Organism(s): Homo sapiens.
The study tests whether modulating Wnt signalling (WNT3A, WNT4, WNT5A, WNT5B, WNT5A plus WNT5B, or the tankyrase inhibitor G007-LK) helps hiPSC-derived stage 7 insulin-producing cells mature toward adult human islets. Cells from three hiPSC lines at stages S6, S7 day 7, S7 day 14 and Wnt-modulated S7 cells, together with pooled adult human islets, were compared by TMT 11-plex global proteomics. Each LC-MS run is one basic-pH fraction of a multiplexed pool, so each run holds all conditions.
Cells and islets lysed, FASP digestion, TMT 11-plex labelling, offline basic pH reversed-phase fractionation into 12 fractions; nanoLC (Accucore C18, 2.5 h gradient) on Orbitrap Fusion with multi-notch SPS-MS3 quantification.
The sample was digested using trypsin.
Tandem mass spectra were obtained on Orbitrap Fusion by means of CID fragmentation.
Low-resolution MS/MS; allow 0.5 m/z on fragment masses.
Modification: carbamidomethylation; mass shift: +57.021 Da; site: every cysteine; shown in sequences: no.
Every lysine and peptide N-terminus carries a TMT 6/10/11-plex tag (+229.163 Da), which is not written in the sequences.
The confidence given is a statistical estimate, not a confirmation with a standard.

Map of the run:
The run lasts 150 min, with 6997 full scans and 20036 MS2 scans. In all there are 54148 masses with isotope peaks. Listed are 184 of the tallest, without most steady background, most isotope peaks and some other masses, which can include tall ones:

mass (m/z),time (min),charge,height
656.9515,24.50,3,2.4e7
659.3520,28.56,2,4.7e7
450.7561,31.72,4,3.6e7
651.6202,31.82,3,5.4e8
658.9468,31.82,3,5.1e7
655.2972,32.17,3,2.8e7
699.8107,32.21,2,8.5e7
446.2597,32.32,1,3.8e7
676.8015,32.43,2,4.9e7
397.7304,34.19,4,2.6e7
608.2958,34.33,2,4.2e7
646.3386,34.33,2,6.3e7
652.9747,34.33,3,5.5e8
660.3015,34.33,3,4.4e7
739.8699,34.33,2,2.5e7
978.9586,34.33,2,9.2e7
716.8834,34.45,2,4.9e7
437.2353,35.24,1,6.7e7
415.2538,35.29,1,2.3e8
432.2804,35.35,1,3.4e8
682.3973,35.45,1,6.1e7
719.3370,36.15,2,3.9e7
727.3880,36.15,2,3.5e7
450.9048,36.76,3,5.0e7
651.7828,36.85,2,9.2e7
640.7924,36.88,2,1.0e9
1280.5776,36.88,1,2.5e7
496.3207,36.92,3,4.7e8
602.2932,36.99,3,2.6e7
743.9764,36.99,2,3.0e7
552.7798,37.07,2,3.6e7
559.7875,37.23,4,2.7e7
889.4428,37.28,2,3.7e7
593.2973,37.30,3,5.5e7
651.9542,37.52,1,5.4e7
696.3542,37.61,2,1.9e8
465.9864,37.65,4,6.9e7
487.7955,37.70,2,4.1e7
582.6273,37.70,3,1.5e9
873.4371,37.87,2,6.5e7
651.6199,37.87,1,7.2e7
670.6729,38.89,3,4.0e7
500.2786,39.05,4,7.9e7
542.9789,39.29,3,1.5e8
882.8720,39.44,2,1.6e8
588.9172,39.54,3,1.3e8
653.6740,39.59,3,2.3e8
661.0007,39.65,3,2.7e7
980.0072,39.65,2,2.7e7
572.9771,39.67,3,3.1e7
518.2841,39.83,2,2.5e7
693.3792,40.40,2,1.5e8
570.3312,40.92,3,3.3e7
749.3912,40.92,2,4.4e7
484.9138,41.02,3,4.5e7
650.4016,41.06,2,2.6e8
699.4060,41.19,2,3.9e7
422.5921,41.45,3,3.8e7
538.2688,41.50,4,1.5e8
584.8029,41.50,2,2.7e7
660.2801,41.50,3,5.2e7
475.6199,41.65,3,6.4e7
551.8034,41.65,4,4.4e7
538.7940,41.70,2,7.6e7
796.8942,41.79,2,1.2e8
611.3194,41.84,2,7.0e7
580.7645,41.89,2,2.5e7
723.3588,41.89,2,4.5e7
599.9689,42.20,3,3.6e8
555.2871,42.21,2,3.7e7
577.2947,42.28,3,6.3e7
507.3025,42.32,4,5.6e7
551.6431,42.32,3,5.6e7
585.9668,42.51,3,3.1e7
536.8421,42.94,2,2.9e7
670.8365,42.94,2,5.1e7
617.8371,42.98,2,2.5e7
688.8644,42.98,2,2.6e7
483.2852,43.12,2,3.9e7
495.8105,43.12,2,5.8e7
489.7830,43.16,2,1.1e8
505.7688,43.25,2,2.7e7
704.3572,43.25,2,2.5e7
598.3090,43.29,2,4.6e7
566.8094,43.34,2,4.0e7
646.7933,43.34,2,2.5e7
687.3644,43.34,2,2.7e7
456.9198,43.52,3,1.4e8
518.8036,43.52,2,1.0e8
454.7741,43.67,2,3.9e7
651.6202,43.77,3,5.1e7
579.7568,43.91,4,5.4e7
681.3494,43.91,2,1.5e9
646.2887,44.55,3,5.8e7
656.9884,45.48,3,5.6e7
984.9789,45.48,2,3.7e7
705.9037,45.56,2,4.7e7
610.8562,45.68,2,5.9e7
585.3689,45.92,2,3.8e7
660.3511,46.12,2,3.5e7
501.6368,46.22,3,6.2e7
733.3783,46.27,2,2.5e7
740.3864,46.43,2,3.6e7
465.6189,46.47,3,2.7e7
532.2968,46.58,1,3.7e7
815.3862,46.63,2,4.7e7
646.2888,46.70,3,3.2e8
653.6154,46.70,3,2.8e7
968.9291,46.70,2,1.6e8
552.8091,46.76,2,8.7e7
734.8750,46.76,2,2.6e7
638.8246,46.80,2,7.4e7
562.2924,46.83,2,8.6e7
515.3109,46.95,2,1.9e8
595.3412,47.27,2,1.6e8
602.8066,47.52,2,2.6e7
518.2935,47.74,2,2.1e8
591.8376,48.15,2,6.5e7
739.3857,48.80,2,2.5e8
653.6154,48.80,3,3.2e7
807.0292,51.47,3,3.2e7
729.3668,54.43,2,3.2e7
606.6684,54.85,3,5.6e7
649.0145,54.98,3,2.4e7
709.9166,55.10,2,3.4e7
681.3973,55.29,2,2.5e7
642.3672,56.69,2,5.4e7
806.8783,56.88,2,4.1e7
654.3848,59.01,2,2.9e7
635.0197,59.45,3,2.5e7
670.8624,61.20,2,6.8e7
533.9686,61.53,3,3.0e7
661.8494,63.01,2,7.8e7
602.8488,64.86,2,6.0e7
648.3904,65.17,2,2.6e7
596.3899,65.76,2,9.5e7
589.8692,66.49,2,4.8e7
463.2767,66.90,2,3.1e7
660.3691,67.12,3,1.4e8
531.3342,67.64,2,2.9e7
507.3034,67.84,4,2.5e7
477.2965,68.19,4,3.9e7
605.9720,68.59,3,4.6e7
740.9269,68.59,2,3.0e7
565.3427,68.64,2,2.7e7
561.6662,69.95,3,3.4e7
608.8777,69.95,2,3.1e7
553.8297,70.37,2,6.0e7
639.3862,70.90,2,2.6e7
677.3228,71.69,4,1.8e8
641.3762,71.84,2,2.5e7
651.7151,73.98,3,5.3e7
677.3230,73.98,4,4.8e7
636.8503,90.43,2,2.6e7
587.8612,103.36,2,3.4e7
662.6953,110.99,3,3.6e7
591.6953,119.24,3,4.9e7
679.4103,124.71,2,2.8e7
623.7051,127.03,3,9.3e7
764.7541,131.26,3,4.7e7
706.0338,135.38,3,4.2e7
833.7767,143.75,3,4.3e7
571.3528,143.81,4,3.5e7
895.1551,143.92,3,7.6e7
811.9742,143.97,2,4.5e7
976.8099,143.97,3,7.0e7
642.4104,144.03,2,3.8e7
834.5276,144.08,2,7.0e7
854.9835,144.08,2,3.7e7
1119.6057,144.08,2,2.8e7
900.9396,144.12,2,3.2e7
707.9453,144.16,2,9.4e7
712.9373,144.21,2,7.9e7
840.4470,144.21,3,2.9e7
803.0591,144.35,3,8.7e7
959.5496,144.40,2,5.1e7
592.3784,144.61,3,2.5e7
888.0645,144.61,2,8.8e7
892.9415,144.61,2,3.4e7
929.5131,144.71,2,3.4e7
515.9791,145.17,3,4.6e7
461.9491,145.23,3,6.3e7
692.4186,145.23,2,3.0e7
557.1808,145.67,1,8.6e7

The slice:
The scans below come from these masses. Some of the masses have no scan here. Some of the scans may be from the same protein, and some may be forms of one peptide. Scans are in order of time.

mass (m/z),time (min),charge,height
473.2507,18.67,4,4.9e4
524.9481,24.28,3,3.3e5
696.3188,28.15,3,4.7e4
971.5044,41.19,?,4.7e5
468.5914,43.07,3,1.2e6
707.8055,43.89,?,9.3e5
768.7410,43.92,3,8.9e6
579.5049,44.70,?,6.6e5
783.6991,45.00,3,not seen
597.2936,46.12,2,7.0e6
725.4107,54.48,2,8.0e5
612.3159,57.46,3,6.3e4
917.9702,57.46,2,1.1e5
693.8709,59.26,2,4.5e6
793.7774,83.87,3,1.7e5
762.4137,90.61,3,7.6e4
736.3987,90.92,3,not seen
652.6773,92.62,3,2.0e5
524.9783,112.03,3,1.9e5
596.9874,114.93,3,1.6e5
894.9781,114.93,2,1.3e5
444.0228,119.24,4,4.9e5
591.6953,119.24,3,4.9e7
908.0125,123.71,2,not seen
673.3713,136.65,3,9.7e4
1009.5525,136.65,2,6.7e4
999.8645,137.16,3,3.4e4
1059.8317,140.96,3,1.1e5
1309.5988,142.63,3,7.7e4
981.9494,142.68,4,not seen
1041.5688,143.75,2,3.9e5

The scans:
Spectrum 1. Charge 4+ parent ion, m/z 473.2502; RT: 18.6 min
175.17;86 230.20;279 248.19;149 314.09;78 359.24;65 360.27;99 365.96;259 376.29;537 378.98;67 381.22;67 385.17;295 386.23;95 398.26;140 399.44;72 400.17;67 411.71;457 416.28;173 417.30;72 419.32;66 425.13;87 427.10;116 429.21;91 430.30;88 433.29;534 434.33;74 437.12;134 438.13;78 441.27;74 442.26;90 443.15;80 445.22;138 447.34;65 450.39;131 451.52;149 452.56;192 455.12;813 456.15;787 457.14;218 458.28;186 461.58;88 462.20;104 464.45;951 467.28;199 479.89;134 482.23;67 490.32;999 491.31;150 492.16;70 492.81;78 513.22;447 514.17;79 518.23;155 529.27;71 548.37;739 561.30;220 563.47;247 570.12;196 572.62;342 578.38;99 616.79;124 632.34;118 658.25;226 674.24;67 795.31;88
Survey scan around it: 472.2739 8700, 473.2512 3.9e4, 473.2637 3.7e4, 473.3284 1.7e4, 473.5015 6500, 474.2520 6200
What each peak is: no assignments
Putative peptide: not identified

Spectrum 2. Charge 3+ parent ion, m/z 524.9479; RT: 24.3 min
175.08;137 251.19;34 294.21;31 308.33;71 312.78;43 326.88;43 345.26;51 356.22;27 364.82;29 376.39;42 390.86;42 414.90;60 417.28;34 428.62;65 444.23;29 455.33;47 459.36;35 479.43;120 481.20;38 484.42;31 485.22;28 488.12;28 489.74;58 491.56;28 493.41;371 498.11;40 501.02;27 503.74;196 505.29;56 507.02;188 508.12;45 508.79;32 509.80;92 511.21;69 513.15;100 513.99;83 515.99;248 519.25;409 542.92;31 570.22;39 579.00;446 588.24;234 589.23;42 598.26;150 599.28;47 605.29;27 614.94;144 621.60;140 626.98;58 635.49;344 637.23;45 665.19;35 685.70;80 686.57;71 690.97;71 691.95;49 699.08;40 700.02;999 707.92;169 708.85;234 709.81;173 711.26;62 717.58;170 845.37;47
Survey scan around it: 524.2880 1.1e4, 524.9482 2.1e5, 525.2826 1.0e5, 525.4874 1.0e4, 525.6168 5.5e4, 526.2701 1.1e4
What each peak is:
ion	m/z
y1	175.08
y3	417.28
y5	588.24
y7	845.37
y10++	614.94
b1	345.26
b6++	493.41
b8++	579.00
b9++	635.49
b10++	700.02
b3-NH3	598.26
precursor-H2O+++	519.25
y5 isotope	589.23
b3-NH3 isotope	599.28
Putative peptide: DRNLQEGNLER - 99%
From: Transmembrane emp24 domain-containing protein 1 (TMED1, Q13445)

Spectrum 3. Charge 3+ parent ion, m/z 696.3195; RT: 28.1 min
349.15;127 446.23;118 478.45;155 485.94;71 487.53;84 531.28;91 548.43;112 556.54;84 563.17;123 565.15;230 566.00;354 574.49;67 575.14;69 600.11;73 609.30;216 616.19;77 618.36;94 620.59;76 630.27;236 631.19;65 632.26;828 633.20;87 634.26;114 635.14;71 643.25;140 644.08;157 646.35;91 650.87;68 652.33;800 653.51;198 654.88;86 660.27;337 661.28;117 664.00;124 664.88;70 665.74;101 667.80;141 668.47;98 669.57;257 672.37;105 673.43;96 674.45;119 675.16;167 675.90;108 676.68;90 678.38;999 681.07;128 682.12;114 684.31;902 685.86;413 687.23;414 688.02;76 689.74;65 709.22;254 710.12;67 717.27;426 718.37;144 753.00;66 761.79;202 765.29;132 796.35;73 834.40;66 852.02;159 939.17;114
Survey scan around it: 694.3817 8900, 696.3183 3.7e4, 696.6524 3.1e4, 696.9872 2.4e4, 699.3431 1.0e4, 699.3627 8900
What each peak is:
ion	m/z
y3	349.15
y5	565.15
y6	652.33
y7	765.29
y13++	685.86
b2	446.23
b4	630.27
b5	717.27
b10++	618.36
b13++	761.79
y8-H2O	834.40
b4 isotope	631.19
y6 isotope	653.51
Putative peptide: SEPSSPCSSSSLSSESSR - 99%
From: Cyclic AMP-dependent transcription factor ATF-6 beta (ATF6B, Q99941)

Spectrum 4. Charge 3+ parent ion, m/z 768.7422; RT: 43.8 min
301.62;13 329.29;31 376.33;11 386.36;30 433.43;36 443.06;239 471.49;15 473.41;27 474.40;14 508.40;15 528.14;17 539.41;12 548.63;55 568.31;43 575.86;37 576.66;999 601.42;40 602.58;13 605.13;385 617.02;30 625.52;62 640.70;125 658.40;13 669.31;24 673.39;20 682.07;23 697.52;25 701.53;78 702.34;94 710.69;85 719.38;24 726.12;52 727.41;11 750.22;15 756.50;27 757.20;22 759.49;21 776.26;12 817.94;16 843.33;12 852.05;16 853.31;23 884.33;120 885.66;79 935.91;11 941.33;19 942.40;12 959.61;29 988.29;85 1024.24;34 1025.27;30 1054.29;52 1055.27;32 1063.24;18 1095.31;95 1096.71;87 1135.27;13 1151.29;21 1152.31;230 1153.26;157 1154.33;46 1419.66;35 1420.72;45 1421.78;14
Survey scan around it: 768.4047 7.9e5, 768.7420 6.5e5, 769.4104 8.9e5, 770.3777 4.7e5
What each peak is:
ion	m/z
y2	433.43
y4	601.42
y6++	386.36
y7	884.33
y7++	443.06
y10++	576.66
y11++	605.13
b10	1096.71
b14	1420.72
b14++	710.69
b12-H2O++	617.02
b14-H2O++ or b14-NH3++	702.34
y4 isotope	602.58
b14 isotope	1421.78
Putative peptide: TGPP[+15.9949]GPSGISGPP[+15.9949]GP[+15.9949]P[+15.9949]GPAGK - 30%; none of these - 70%
From: Collagen alpha-2(I) chain (COL1A2, P08123), if the peptide is right

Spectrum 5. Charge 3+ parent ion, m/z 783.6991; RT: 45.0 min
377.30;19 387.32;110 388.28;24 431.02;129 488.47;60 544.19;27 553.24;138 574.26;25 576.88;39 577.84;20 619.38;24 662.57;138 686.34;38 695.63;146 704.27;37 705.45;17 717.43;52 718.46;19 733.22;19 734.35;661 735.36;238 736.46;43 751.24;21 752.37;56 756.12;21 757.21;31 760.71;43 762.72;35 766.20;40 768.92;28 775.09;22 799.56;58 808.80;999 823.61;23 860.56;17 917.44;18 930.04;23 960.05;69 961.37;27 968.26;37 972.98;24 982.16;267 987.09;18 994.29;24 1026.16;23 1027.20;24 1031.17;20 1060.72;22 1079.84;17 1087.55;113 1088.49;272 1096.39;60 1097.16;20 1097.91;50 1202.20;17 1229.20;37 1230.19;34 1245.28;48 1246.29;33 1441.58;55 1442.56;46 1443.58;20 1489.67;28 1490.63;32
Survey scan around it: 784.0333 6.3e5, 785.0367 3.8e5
What each peak is:
ion	m/z
y3	387.32
y6	704.27
y7++	431.02
y9++	553.24
y12++	695.63
y14++	808.80
y16++	930.04
b3	619.38
b4	734.35
b7	1031.17
b9	1245.28
b11	1489.67
b15++	982.16
b17++ or y9-NH3	1087.55
y3 isotope	388.28
y6 isotope	705.45
b4 isotope	735.36
b9 isotope	1246.29
b11 isotope	1490.63
Putative peptide: FNQDPEAVDEDRSTEPDR - 99%
From: Arginyl-tRNA--protein transferase 1 (ATE1, O95260)

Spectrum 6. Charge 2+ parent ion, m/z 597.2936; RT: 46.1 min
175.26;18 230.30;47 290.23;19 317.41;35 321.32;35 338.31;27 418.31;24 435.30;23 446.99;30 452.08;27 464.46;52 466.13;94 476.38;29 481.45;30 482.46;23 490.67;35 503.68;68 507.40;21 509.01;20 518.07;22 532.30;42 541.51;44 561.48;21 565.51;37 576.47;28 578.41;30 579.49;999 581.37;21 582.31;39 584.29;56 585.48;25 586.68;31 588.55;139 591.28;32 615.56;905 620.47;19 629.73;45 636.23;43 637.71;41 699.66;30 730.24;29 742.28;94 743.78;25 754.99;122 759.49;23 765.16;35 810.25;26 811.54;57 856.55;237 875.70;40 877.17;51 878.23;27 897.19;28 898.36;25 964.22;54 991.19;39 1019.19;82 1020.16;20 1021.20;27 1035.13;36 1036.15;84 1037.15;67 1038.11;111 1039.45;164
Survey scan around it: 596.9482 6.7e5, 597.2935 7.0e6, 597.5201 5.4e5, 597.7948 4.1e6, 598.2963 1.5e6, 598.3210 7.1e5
What each peak is:
ion	m/z
y1	175.26
y2	338.31
y4	615.56
b1	317.41
b2	464.46
b3	579.49
b4	742.28
b5	856.55
y2-NH3	321.32
y3-NH3	435.30
b3-H2O	561.48
precursor-H2O++	588.55
Putative peptide: SFDYNYR - 99%
From: Serine/arginine-rich splicing factor 10 (SRSF10, O75494)

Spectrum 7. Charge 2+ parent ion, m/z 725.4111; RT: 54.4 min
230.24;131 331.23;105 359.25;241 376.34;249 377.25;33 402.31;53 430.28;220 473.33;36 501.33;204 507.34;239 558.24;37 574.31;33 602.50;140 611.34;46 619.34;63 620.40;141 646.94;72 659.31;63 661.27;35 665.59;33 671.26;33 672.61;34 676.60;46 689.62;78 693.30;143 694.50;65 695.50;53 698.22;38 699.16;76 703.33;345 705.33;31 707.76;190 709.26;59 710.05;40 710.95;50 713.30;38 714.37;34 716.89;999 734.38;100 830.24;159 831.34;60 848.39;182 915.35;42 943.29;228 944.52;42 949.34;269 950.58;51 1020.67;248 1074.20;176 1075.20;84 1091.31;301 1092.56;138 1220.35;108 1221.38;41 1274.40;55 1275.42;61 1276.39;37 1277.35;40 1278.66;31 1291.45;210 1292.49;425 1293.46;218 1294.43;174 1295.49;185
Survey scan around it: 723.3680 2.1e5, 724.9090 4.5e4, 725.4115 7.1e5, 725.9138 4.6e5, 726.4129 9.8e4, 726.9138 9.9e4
What each peak is:
ion	m/z
y1	376.34
y2	507.34
y3	620.40
y4	734.38
y5	848.39
y6	949.34
y7	1020.67
y8	1091.31
b1	359.25
b2	430.28
b3	501.33
b6	830.24
b7	943.29
a1	331.23
a2	402.31
a3	473.33
a4	574.31
y3-H2O or b4	602.50
precursor-H2O++	716.89
y1 isotope	377.25
b6 isotope	831.34
Putative peptide: EAATNNLMK - 99%
From: Serine/threonine-protein phosphatase 2A 65 kDa regulatory subunit A beta isoform (PPP2R1B, P30154)

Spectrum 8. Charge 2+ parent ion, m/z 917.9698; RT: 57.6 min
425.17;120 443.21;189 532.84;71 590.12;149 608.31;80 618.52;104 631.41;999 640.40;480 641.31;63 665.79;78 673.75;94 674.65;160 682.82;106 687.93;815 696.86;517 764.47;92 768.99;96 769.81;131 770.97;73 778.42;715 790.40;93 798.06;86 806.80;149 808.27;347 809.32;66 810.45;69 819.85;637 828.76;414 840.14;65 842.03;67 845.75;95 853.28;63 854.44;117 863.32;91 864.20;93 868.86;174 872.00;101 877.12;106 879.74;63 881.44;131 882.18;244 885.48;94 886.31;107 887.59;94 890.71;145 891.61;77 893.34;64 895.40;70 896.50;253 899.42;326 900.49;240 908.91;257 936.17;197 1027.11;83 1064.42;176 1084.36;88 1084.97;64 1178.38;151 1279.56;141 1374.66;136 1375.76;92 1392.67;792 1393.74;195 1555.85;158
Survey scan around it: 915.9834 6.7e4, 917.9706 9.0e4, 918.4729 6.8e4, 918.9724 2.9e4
What each peak is:
ion	m/z
y3	443.21
y7	899.42
y8	1027.11
b3	608.31
b5	808.27
b7	1064.42
b7++	532.84
b8	1178.38
b9	1279.56
b9++	640.40
b10	1392.67
b10++	696.86
b11	1555.85
b11++	778.42
b12++	828.76
y7-NH3	882.18
b5-H2O	790.40
b10-H2O	1374.66
precursor-H2O++	908.91
b5 isotope	809.32
y7 isotope	900.49
b10-H2O isotope	1375.76
b10 isotope	1393.74
Putative peptide: HLQTVQQNTIYTC - 99%
From: Kynurenine--oxoglutarate transaminase 3 (KYAT3, Q6YP21)

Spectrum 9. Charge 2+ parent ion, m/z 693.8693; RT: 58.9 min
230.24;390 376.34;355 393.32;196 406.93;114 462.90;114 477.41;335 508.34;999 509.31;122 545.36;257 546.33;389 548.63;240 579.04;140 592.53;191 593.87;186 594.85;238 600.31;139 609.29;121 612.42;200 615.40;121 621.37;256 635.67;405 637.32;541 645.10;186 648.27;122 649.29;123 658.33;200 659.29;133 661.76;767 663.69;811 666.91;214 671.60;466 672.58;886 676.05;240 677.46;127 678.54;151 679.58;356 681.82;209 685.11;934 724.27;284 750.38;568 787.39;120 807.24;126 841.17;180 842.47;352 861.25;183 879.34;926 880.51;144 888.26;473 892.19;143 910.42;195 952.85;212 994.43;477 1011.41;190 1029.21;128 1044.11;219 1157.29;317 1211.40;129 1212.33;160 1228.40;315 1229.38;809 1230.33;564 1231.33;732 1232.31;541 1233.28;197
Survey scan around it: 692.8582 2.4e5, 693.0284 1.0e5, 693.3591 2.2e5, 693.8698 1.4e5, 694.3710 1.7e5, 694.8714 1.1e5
What each peak is:
ion	m/z
y1	376.34
y2	477.41
y3	663.69
y4	750.38
y5	879.34
y6	994.43
b1	393.32
b2	508.34
b3	637.32
b4	724.27
b5	910.42
b6	1011.41
a3	609.29
precursor-H2O++	685.11
b2 isotope	509.31
y5 isotope	880.51
Putative peptide: YDESWTK - 99%
From: Leucine-rich repeat LGI family member 2 (LGI2, Q8N0V4)

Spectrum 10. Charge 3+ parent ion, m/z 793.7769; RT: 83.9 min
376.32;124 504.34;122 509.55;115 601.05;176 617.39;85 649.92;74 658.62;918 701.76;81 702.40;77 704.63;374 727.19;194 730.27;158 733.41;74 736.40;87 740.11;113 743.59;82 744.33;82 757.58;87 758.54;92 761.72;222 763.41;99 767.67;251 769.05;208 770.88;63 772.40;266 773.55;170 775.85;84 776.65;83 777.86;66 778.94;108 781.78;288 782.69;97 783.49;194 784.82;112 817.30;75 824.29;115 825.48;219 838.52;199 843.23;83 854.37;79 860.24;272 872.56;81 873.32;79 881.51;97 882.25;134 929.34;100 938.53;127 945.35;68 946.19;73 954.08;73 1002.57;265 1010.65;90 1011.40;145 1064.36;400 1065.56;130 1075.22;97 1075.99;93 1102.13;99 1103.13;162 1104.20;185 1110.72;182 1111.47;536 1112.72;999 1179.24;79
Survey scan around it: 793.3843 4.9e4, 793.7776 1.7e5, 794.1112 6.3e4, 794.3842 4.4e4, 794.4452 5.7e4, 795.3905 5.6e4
What each peak is:
ion	m/z
y1	376.32
y2	504.34
y3	617.39
y4	704.63
y5	817.30
y7	1064.36
y9++	769.05
y10++	825.48
y12++	954.08
y13++	1011.40
b4	730.27
b5	843.23
b7++	658.62
b8++	701.76
b9++	781.78
b10++	838.52
b12++	938.53
b3 or b6++	601.05
y7 isotope	1065.56
Putative peptide: ENQELKDSCISLQK - 99%
From: Calcium-binding and coiled-coil domain-containing protein 2 (CALCOCO2, Q13137)

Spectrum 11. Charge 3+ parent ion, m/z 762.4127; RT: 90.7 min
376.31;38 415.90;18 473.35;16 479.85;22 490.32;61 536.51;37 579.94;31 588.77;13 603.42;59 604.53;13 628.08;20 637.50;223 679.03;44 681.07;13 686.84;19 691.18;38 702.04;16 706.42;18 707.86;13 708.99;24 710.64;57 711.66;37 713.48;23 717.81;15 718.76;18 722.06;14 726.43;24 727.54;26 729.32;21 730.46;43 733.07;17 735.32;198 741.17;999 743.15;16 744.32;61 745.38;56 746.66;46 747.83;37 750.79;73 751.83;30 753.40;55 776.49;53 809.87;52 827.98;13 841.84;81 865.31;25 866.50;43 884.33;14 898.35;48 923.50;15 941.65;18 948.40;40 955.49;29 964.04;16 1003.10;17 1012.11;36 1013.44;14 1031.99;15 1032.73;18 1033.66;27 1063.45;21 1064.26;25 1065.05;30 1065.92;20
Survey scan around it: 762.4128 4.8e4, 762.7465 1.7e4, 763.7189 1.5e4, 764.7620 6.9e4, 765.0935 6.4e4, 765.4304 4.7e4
What each peak is:
ion	m/z
y1	376.31
y2	490.32
y3	603.42
b6++	579.94
b7++	637.50
b9++	776.49
b10++	841.84
b12++	955.49
y3 isotope	604.53
Putative peptide: NKEQLSDM[+15.9949]MMINK - 85%; NKEQLSDMM[+15.9949]MINK - 5%; NKEQLSDMMM[+15.9949]INK - 5%
From: Ras GTPase-activating-like protein IQGAP1 (IQGAP1, P46940)

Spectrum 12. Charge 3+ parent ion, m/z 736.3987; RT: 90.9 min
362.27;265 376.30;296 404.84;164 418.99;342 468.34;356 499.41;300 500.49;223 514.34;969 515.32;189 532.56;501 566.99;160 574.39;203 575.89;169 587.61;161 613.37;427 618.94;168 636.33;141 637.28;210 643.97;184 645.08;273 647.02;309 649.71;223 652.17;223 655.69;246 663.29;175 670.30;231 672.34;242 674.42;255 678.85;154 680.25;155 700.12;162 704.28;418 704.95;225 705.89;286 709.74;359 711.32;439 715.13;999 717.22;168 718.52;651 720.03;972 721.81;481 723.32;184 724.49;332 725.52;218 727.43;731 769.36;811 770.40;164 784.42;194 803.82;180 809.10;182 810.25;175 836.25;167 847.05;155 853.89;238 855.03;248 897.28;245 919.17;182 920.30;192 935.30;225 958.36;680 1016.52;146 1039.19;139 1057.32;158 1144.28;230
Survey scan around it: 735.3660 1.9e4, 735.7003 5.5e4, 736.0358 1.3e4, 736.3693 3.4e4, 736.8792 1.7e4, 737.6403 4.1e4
What each peak is:
ion	m/z
y6	672.34
y7	769.36
y11++	637.28
b4	723.32
b4++	362.27
b5++	418.99
b7++	532.56
b8++	575.89
b10++	720.03
b8-H2O++	566.99
b9-H2O++	647.02
y4-H2O or b6++	468.34
y7 isotope	770.40
Putative peptide: QIHDIVQSCQPGEVVIR - 99%
From: HMG domain-containing protein 3 (HMGXB3, Q12766)

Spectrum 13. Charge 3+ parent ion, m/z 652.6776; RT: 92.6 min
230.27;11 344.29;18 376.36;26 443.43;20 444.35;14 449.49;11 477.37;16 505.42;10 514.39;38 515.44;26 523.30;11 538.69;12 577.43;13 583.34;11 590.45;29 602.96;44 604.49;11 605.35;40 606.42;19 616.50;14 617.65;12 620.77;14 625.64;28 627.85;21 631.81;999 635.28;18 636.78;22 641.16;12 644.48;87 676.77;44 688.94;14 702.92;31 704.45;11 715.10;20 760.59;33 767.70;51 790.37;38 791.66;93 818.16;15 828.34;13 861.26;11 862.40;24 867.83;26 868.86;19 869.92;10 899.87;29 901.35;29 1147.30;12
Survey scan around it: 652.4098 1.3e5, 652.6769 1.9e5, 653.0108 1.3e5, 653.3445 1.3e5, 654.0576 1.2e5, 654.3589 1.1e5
What each peak is:
ion	m/z
y9++	676.77
b3	605.35
b6++	602.96
b8++	702.92
b9++	767.70
b3 isotope	606.42
Putative peptide: MEDIKESIETM[+15.9949]R - 70%; none of these - 30%
From: Transmembrane emp24 domain-containing protein 1 (TMED1, Q13445), if the peptide is right

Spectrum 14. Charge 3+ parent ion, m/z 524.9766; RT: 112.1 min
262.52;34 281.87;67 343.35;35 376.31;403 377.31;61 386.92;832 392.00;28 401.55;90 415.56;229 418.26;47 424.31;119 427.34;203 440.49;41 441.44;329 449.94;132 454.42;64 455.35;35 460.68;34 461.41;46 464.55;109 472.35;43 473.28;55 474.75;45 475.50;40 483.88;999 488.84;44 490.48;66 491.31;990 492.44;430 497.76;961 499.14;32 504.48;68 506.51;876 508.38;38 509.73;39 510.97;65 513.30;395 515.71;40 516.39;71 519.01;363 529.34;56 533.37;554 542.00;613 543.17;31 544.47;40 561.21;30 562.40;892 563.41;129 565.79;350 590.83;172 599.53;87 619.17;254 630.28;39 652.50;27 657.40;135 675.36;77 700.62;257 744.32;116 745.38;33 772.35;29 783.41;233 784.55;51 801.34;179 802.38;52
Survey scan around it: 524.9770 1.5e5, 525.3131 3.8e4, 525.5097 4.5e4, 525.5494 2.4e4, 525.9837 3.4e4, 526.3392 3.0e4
What each peak is:
ion	m/z
y1	376.31
y2	491.31
y3	562.40
y4	675.36
y5	772.35
y5++	386.92
y6++	415.56
y7++	472.35
b1	343.35
b2	529.34
b3	630.28
b4	744.32
b5	801.34
b5++	401.55
b6++	449.94
b7++	506.51
b8++	542.00
b9++	599.53
y2-H2O	473.28
y4-H2O	657.40
b5-H2O	783.41
precursor-H2O+++	519.01
y1 isotope	377.31
y2 isotope	492.44
y3 isotope	563.41
b4 isotope	745.38
b5-H2O isotope	784.55
b5 isotope	802.38
Putative peptide: LWTNGPIADK - 99%
From: Chymotrypsin-C (CTRC, Q99895)

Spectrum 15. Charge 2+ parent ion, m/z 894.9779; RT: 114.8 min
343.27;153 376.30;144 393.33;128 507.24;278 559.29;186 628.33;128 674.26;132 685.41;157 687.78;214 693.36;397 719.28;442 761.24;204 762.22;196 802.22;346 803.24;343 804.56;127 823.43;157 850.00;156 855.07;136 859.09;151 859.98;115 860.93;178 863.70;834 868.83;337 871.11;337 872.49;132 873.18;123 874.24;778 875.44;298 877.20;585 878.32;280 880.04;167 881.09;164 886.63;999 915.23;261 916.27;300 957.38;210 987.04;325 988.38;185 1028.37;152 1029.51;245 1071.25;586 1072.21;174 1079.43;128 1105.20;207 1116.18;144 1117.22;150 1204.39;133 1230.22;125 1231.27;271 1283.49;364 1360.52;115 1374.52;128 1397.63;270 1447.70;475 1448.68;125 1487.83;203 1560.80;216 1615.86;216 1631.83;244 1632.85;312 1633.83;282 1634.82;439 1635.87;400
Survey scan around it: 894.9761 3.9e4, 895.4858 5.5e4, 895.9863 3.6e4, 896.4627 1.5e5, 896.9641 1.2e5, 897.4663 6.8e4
What each peak is:
ion	m/z
y6	761.24
y7	874.24
y9	1116.18
y10	1230.22
b1	343.27
b3	559.29
b5	802.22
b6	915.23
b7	1028.37
precursor-NH3++	886.63
y7 isotope	875.44
Putative peptide: LSENEIICNALQR - 90%
From: Calcium-binding and coiled-coil domain-containing protein 2 (CALCOCO2, Q13137)

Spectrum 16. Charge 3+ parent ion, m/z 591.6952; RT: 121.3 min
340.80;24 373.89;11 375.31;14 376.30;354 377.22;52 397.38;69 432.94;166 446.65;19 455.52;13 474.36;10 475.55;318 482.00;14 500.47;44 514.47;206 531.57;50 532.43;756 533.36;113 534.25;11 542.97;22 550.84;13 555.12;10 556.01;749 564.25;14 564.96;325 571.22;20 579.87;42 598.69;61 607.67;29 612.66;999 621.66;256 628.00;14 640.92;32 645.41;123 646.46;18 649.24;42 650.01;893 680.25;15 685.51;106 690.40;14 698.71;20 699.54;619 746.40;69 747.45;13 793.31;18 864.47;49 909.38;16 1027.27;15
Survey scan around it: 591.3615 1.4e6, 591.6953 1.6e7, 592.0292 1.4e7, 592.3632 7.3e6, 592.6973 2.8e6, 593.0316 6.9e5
What each peak is:
ion	m/z
y1	376.30
y2	475.55
y3	532.43
y4	645.41
y5	746.40
b4++	340.80
b5++	397.38
b6	864.47
b6++	432.94
b7++	514.47
b8++	564.96
b9++	621.66
b10++	650.01
b11++	699.54
b8-H2O++	556.01
b9-H2O++	612.66
b10-H2O++	640.92
y1 isotope	377.22
y3 isotope	533.36
y4 isotope	646.46
y5 isotope	747.45
Putative peptide: EHALLAYTLGVK - 99%
From: Elongation factor 1-alpha 1 (EEF1A1, P68104) (or a close relative)

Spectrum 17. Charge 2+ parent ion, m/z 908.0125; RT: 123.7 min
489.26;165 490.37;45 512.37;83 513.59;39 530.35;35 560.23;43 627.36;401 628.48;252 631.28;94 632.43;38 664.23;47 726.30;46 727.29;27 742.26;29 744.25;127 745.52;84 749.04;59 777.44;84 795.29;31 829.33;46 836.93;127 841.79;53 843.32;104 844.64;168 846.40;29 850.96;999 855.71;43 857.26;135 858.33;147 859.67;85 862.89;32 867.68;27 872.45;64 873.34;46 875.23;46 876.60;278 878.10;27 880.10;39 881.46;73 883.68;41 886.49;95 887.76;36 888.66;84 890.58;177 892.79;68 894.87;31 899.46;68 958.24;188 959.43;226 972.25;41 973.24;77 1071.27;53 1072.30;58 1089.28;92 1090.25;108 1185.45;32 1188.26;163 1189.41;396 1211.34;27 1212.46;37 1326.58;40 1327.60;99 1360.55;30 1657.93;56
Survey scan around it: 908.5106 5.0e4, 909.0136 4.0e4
What each peak is:
ion	m/z
y3	530.35
y4	627.36
y6	857.26
y7	972.25
y11	1326.58
b3	489.26
b4	560.23
b5	631.28
b6	744.25
b7	843.32
b8	958.24
b9	1089.28
b10	1188.26
b13++	850.96
y3-H2O	512.37
b3 isotope	490.37
b5 isotope	632.43
Putative peptide: SGDAAIVDMVPGKP - 99%
From: Elongation factor 1-alpha 1 (EEF1A1, P68104) (or a close relative)

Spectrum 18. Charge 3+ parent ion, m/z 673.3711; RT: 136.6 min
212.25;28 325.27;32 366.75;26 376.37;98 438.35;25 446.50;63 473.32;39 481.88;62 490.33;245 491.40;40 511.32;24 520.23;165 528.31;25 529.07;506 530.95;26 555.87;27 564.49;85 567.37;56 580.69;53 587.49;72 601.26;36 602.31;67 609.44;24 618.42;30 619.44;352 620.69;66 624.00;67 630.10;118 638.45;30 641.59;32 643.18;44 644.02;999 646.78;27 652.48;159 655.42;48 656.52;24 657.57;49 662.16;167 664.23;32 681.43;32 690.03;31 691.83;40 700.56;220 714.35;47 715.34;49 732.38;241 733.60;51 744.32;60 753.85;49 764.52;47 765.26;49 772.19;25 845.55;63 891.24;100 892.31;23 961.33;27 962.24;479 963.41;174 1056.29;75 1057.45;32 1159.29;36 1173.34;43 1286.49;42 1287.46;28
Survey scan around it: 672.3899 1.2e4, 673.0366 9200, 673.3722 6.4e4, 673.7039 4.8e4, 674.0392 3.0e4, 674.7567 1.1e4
What each peak is:
ion	m/z
y1	376.37
y2	490.33
y3	619.44
y4	732.38
y7++	529.07
y8++	564.49
b4	630.10
b6	744.32
b7	891.24
b8	962.24
b8++	481.88
b11	1286.49
b11++	644.02
b12++	700.56
y3-H2O	601.26
y4-H2O	714.35
y4-NH3	715.34
y7-NH3++ or y7-H2O++	520.23
y2 isotope	491.40
b7 isotope	892.31
b8 isotope	963.41
b11 isotope	1287.46
Putative peptide: VGDEGGFAPNILENK - 99%
From: Alpha-enolase (ENO1, P06733)

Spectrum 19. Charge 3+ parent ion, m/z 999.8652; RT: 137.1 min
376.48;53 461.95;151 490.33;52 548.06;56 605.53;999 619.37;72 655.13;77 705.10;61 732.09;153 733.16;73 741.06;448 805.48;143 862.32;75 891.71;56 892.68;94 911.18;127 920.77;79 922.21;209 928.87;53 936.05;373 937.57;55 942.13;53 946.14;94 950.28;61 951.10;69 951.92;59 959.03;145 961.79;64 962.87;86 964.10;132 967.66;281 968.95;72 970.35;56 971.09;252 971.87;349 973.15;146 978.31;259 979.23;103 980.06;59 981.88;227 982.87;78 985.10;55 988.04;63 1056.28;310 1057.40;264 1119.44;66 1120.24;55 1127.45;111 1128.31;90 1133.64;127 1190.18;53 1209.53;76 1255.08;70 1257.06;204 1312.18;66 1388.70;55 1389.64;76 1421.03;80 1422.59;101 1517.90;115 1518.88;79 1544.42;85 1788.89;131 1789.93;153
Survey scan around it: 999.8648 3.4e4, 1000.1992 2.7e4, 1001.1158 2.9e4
Relative to scan 18, the neutral mass is about 979.48 Da heavier. The peaks in common include that scan's y2, y3 and y4. Moved by the same mass, divided by the ion's charge: scan 18's b8++ to 971.87 (b15++ here), b11++ to 1133.64 (b18++ here), b12++ to 1190.18 (b19++ here).
What each peak is:
ion	m/z
y2	490.33
y3	619.37
y4	732.09
y7	1056.28
y8	1127.45
y11	1388.70
y15	1788.89
b4	922.21
b4++	461.95
b7	1209.53
b7++	605.53
b10++	741.06
b11++	805.48
b13++	862.32
b14++	936.05
b15++	971.87
b18++	1133.64
b19++	1190.18
b15-NH3++ or b15-H2O++	962.87
y4 isotope	733.16
y7 isotope	1057.40
y8 isotope	1128.31
y15 isotope	1789.93
Putative peptide: YGKDATN[+0.9840]VGDEGGFAPNILENK - 90%
From: Alpha-enolase (ENO1, P06733)

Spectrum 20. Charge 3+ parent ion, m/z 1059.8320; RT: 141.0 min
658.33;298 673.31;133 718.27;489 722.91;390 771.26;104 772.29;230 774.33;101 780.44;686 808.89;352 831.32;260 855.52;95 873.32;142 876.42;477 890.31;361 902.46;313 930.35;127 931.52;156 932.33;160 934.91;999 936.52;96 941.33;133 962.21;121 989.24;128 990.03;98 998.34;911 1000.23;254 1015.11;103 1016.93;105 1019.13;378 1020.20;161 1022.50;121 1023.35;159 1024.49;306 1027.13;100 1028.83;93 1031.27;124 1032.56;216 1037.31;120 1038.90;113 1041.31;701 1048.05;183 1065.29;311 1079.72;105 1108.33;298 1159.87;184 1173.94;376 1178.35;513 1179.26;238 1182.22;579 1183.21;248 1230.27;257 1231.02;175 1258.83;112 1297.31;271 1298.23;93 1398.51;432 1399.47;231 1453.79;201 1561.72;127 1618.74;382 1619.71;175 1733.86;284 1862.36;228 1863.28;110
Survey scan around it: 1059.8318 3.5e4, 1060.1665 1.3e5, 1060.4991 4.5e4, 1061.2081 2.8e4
What each peak is:
ion	m/z
y6	718.27
y7	831.32
y8	962.21
y9	1019.13
y10	1182.22
y11	1297.31
y12	1398.51
y13	1561.72
y14	1618.74
y17++	1000.23
b4	673.31
b5	774.33
b6	902.46
b7	1065.29
b8	1178.35
b9++	658.33
b10++	722.91
b11++	780.44
b12++	808.89
b13++	890.31
b14++	941.33
b15++	998.34
b16++	1079.72
b17++	1108.33
b18++	1173.94
b19++	1231.02
b20++	1258.83
b23++	1453.79
y18-H2O++	1048.05
y9 isotope	1020.20
b8 isotope	1179.26
y10 isotope	1183.21
y11 isotope	1298.23
y12 isotope	1399.47
y14 isotope	1619.71
Putative peptide: TTQLTQYLHEDGYTDYGMIGCTQPR - 99%
From: Pre-mRNA-splicing factor ATP-dependent RNA helicase PRP16 (DHX38, Q92620)

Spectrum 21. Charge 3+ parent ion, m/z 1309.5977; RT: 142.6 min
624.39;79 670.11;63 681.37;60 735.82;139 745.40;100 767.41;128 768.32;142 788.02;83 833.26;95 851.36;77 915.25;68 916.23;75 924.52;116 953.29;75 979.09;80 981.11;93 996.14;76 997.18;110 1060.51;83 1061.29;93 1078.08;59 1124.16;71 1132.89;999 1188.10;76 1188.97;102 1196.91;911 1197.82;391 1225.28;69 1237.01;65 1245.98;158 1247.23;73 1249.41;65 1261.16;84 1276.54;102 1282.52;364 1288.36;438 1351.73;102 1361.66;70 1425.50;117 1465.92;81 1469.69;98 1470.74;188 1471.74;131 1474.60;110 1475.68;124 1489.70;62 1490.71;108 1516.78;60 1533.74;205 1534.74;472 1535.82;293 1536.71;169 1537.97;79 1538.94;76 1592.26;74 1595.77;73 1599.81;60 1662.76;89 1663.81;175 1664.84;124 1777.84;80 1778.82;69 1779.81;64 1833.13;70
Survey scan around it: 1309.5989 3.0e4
What each peak is:
ion	m/z
y7	851.36
y13	1533.74
y13++	767.41
y14	1662.76
y15	1777.84
y25++	1465.92
b5	833.26
b9	1361.66
b9++	681.37
b10	1490.71
b17++	1132.89
b18++	1196.91
b19++	1245.98
b23++	1474.60
b29++	1833.13
y9-H2O	1060.51
y13-NH3	1516.78
b18-H2O++	1188.10
y15 isotope	1778.82
Putative peptide: GGYYYYHN[+0.9840]LETQEGGWDEPPNFVQNSM[+15.9949]QLSR selected as M+1 - 45%; GGYYYYHNLETQEGGWDEPPNFVQNSM[+15.9949]QLSR selected as M+2 - 30%; GGYYYYHNLETQ[+0.9840]EGGWDEPPNFVQNSM[+15.9949]QLSR selected as M+1 - 10%; none of these - 15%
From: Ras GTPase-activating-like protein IQGAP1 (IQGAP1, P46940)

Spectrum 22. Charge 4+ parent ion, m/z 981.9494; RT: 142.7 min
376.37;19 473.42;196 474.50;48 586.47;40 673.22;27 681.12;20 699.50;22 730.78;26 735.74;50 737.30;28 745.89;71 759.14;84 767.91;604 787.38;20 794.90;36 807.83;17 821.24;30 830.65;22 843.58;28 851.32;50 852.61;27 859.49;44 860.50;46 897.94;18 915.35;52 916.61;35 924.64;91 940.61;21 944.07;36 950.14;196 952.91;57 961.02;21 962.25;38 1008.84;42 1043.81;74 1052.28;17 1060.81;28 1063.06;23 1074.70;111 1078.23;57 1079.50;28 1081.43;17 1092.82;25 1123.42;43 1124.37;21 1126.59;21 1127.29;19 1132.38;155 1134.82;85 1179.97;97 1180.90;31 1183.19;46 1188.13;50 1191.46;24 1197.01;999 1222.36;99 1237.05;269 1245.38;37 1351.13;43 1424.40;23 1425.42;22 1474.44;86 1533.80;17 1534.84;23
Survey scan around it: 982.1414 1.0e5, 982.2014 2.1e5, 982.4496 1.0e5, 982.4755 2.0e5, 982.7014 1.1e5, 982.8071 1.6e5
What each peak is:
ion	m/z
y6	737.30
y7	851.32
y13	1533.80
b13++	924.64
b14++	952.91
b16++	1074.70
b17++	1132.38
b18++	1197.01
b22++	1424.40
Putative peptide: GGYYYYHNLETQEGGWDEPPNFVQNSM[+15.9949]QLSR - 90%
From: Ras GTPase-activating-like protein IQGAP1 (IQGAP1, P46940)

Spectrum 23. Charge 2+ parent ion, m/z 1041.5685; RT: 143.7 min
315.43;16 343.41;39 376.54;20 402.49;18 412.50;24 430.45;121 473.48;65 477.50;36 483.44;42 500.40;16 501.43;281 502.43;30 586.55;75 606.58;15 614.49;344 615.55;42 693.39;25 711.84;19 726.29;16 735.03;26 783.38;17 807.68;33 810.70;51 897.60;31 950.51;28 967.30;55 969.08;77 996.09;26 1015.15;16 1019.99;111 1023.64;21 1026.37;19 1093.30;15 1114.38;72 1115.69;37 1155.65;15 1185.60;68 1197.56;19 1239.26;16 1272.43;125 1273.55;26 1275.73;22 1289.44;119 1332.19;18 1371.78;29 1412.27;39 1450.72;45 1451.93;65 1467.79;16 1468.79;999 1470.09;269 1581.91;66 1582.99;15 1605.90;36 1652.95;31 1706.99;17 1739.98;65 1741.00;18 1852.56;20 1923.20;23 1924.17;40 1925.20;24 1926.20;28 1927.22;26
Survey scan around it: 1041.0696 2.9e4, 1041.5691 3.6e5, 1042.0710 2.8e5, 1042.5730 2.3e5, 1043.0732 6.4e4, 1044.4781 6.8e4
What each peak is:
ion	m/z
y1	376.54
y2	477.50
y5	807.68
y8	1185.60
y9	1272.43
y11	1468.79
y11++	735.03
y12	1581.91
y13	1652.95
y14	1739.98
b1	343.41
b2	430.45
b3	501.43
b4	614.49
b6	810.70
b7	897.60
b9	1115.69
b10	1275.73
b13	1605.90
b14	1706.99
y11-H2O	1450.72
y11-NH3	1451.93
b2-H2O	412.50
b3-H2O	483.44
a3	473.48
a4	586.55
b3 isotope	502.43
b4 isotope	615.55
y9 isotope	1273.55
y12 isotope	1582.99
y14 isotope	1741.00
Putative peptide: LSAIPVSAFCNSETK - 99%
From: Kynurenine--oxoglutarate transaminase 3 (KYAT3, Q6YP21)

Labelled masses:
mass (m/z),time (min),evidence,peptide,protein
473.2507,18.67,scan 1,unknown,-
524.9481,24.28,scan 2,DRNLQEGNLER,TMED1
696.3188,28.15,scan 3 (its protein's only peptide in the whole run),SEPSSPCSSSSLSSESSR,ATF6B (rests on one peptide)
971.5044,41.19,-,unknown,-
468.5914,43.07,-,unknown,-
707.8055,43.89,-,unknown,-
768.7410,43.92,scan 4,TGPP[+15.9949]GPSGISGPP[+15.9949]GP[+15.9949]P[+15.9949]GPAGK (only a guess),"COL1A2, if the peptide is right"
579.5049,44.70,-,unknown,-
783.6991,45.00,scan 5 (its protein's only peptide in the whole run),FNQDPEAVDEDRSTEPDR,ATE1 (rests on one peptide)
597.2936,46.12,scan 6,SFDYNYR,SRSF10
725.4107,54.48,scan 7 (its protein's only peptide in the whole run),EAATNNLMK,PPP2R1B (rests on one peptide)
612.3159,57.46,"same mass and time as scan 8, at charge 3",HLQTVQQNTIYTC,KYAT3
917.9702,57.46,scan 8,HLQTVQQNTIYTC,KYAT3
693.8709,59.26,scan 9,YDESWTK,LGI2
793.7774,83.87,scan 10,ENQELKDSCISLQK,CALCOCO2
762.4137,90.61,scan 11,NKEQLSDM[+15.9949]MMINK (site uncertain),IQGAP1
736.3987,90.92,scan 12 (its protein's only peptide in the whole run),QIHDIVQSCQPGEVVIR,HMGXB3 (rests on one peptide)
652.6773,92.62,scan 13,MEDIKESIETM[+15.9949]R (uncertain),"TMED1, if the peptide is right"
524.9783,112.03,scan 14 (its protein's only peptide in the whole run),LWTNGPIADK,CTRC (rests on one peptide)
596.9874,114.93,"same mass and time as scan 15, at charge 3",LSENEIICNALQR,CALCOCO2
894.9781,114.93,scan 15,LSENEIICNALQR,CALCOCO2
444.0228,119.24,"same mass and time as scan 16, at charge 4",EHALLAYTLGVK,EEF1A1 (or a close relative)
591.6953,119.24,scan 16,EHALLAYTLGVK,EEF1A1 (or a close relative)
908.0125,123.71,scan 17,SGDAAIVDMVPGKP,EEF1A1 (or a close relative)
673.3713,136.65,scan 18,VGDEGGFAPNILENK,ENO1
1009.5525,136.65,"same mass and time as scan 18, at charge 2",VGDEGGFAPNILENK,ENO1
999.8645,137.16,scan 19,YGKDATN[+0.9840]VGDEGGFAPNILENK,ENO1
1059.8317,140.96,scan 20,TTQLTQYLHEDGYTDYGMIGCTQPR,DHX38
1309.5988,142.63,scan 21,GGYYYYHN[+0.9840]LETQEGGWDEPPNFVQNSM[+15.9949]QLSR selected as M+1 (uncertain),IQGAP1
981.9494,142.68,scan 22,GGYYYYHNLETQEGGWDEPPNFVQNSM[+15.9949]QLSR,IQGAP1
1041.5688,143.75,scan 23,LSAIPVSAFCNSETK,KYAT3

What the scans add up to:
- Scans 8 and 23: 2 peptides of Kynurenine--oxoglutarate transaminase 3 (KYAT3, Q6YP21). These scans cover residues 301-313 and 407-421 of its 454 residues.
- Scans 10 and 15: 2 peptides of Calcium-binding and coiled-coil domain-containing protein 2 (CALCOCO2, Q13137). These scans cover residues 155-168 and 314-326 of its 446 residues.
- Scans 11, 21 and 22: 2 peptides of Ras GTPase-activating-like protein IQGAP1 (IQGAP1, P46940). These scans cover residues 692-722 and 941-953 of its 1657 residues.
- Scans 16 and 17: 2 peptides of Elongation factor 1-alpha 1 (EEF1A1, P68104). These scans cover residues 135-146 and 396-409 of its 462 residues. Each could also come from a close relative.
- Scans 18 and 19: 2 peptides of Alpha-enolase (ENO1, P06733). These scans cover residues 200-221 of its 434 residues.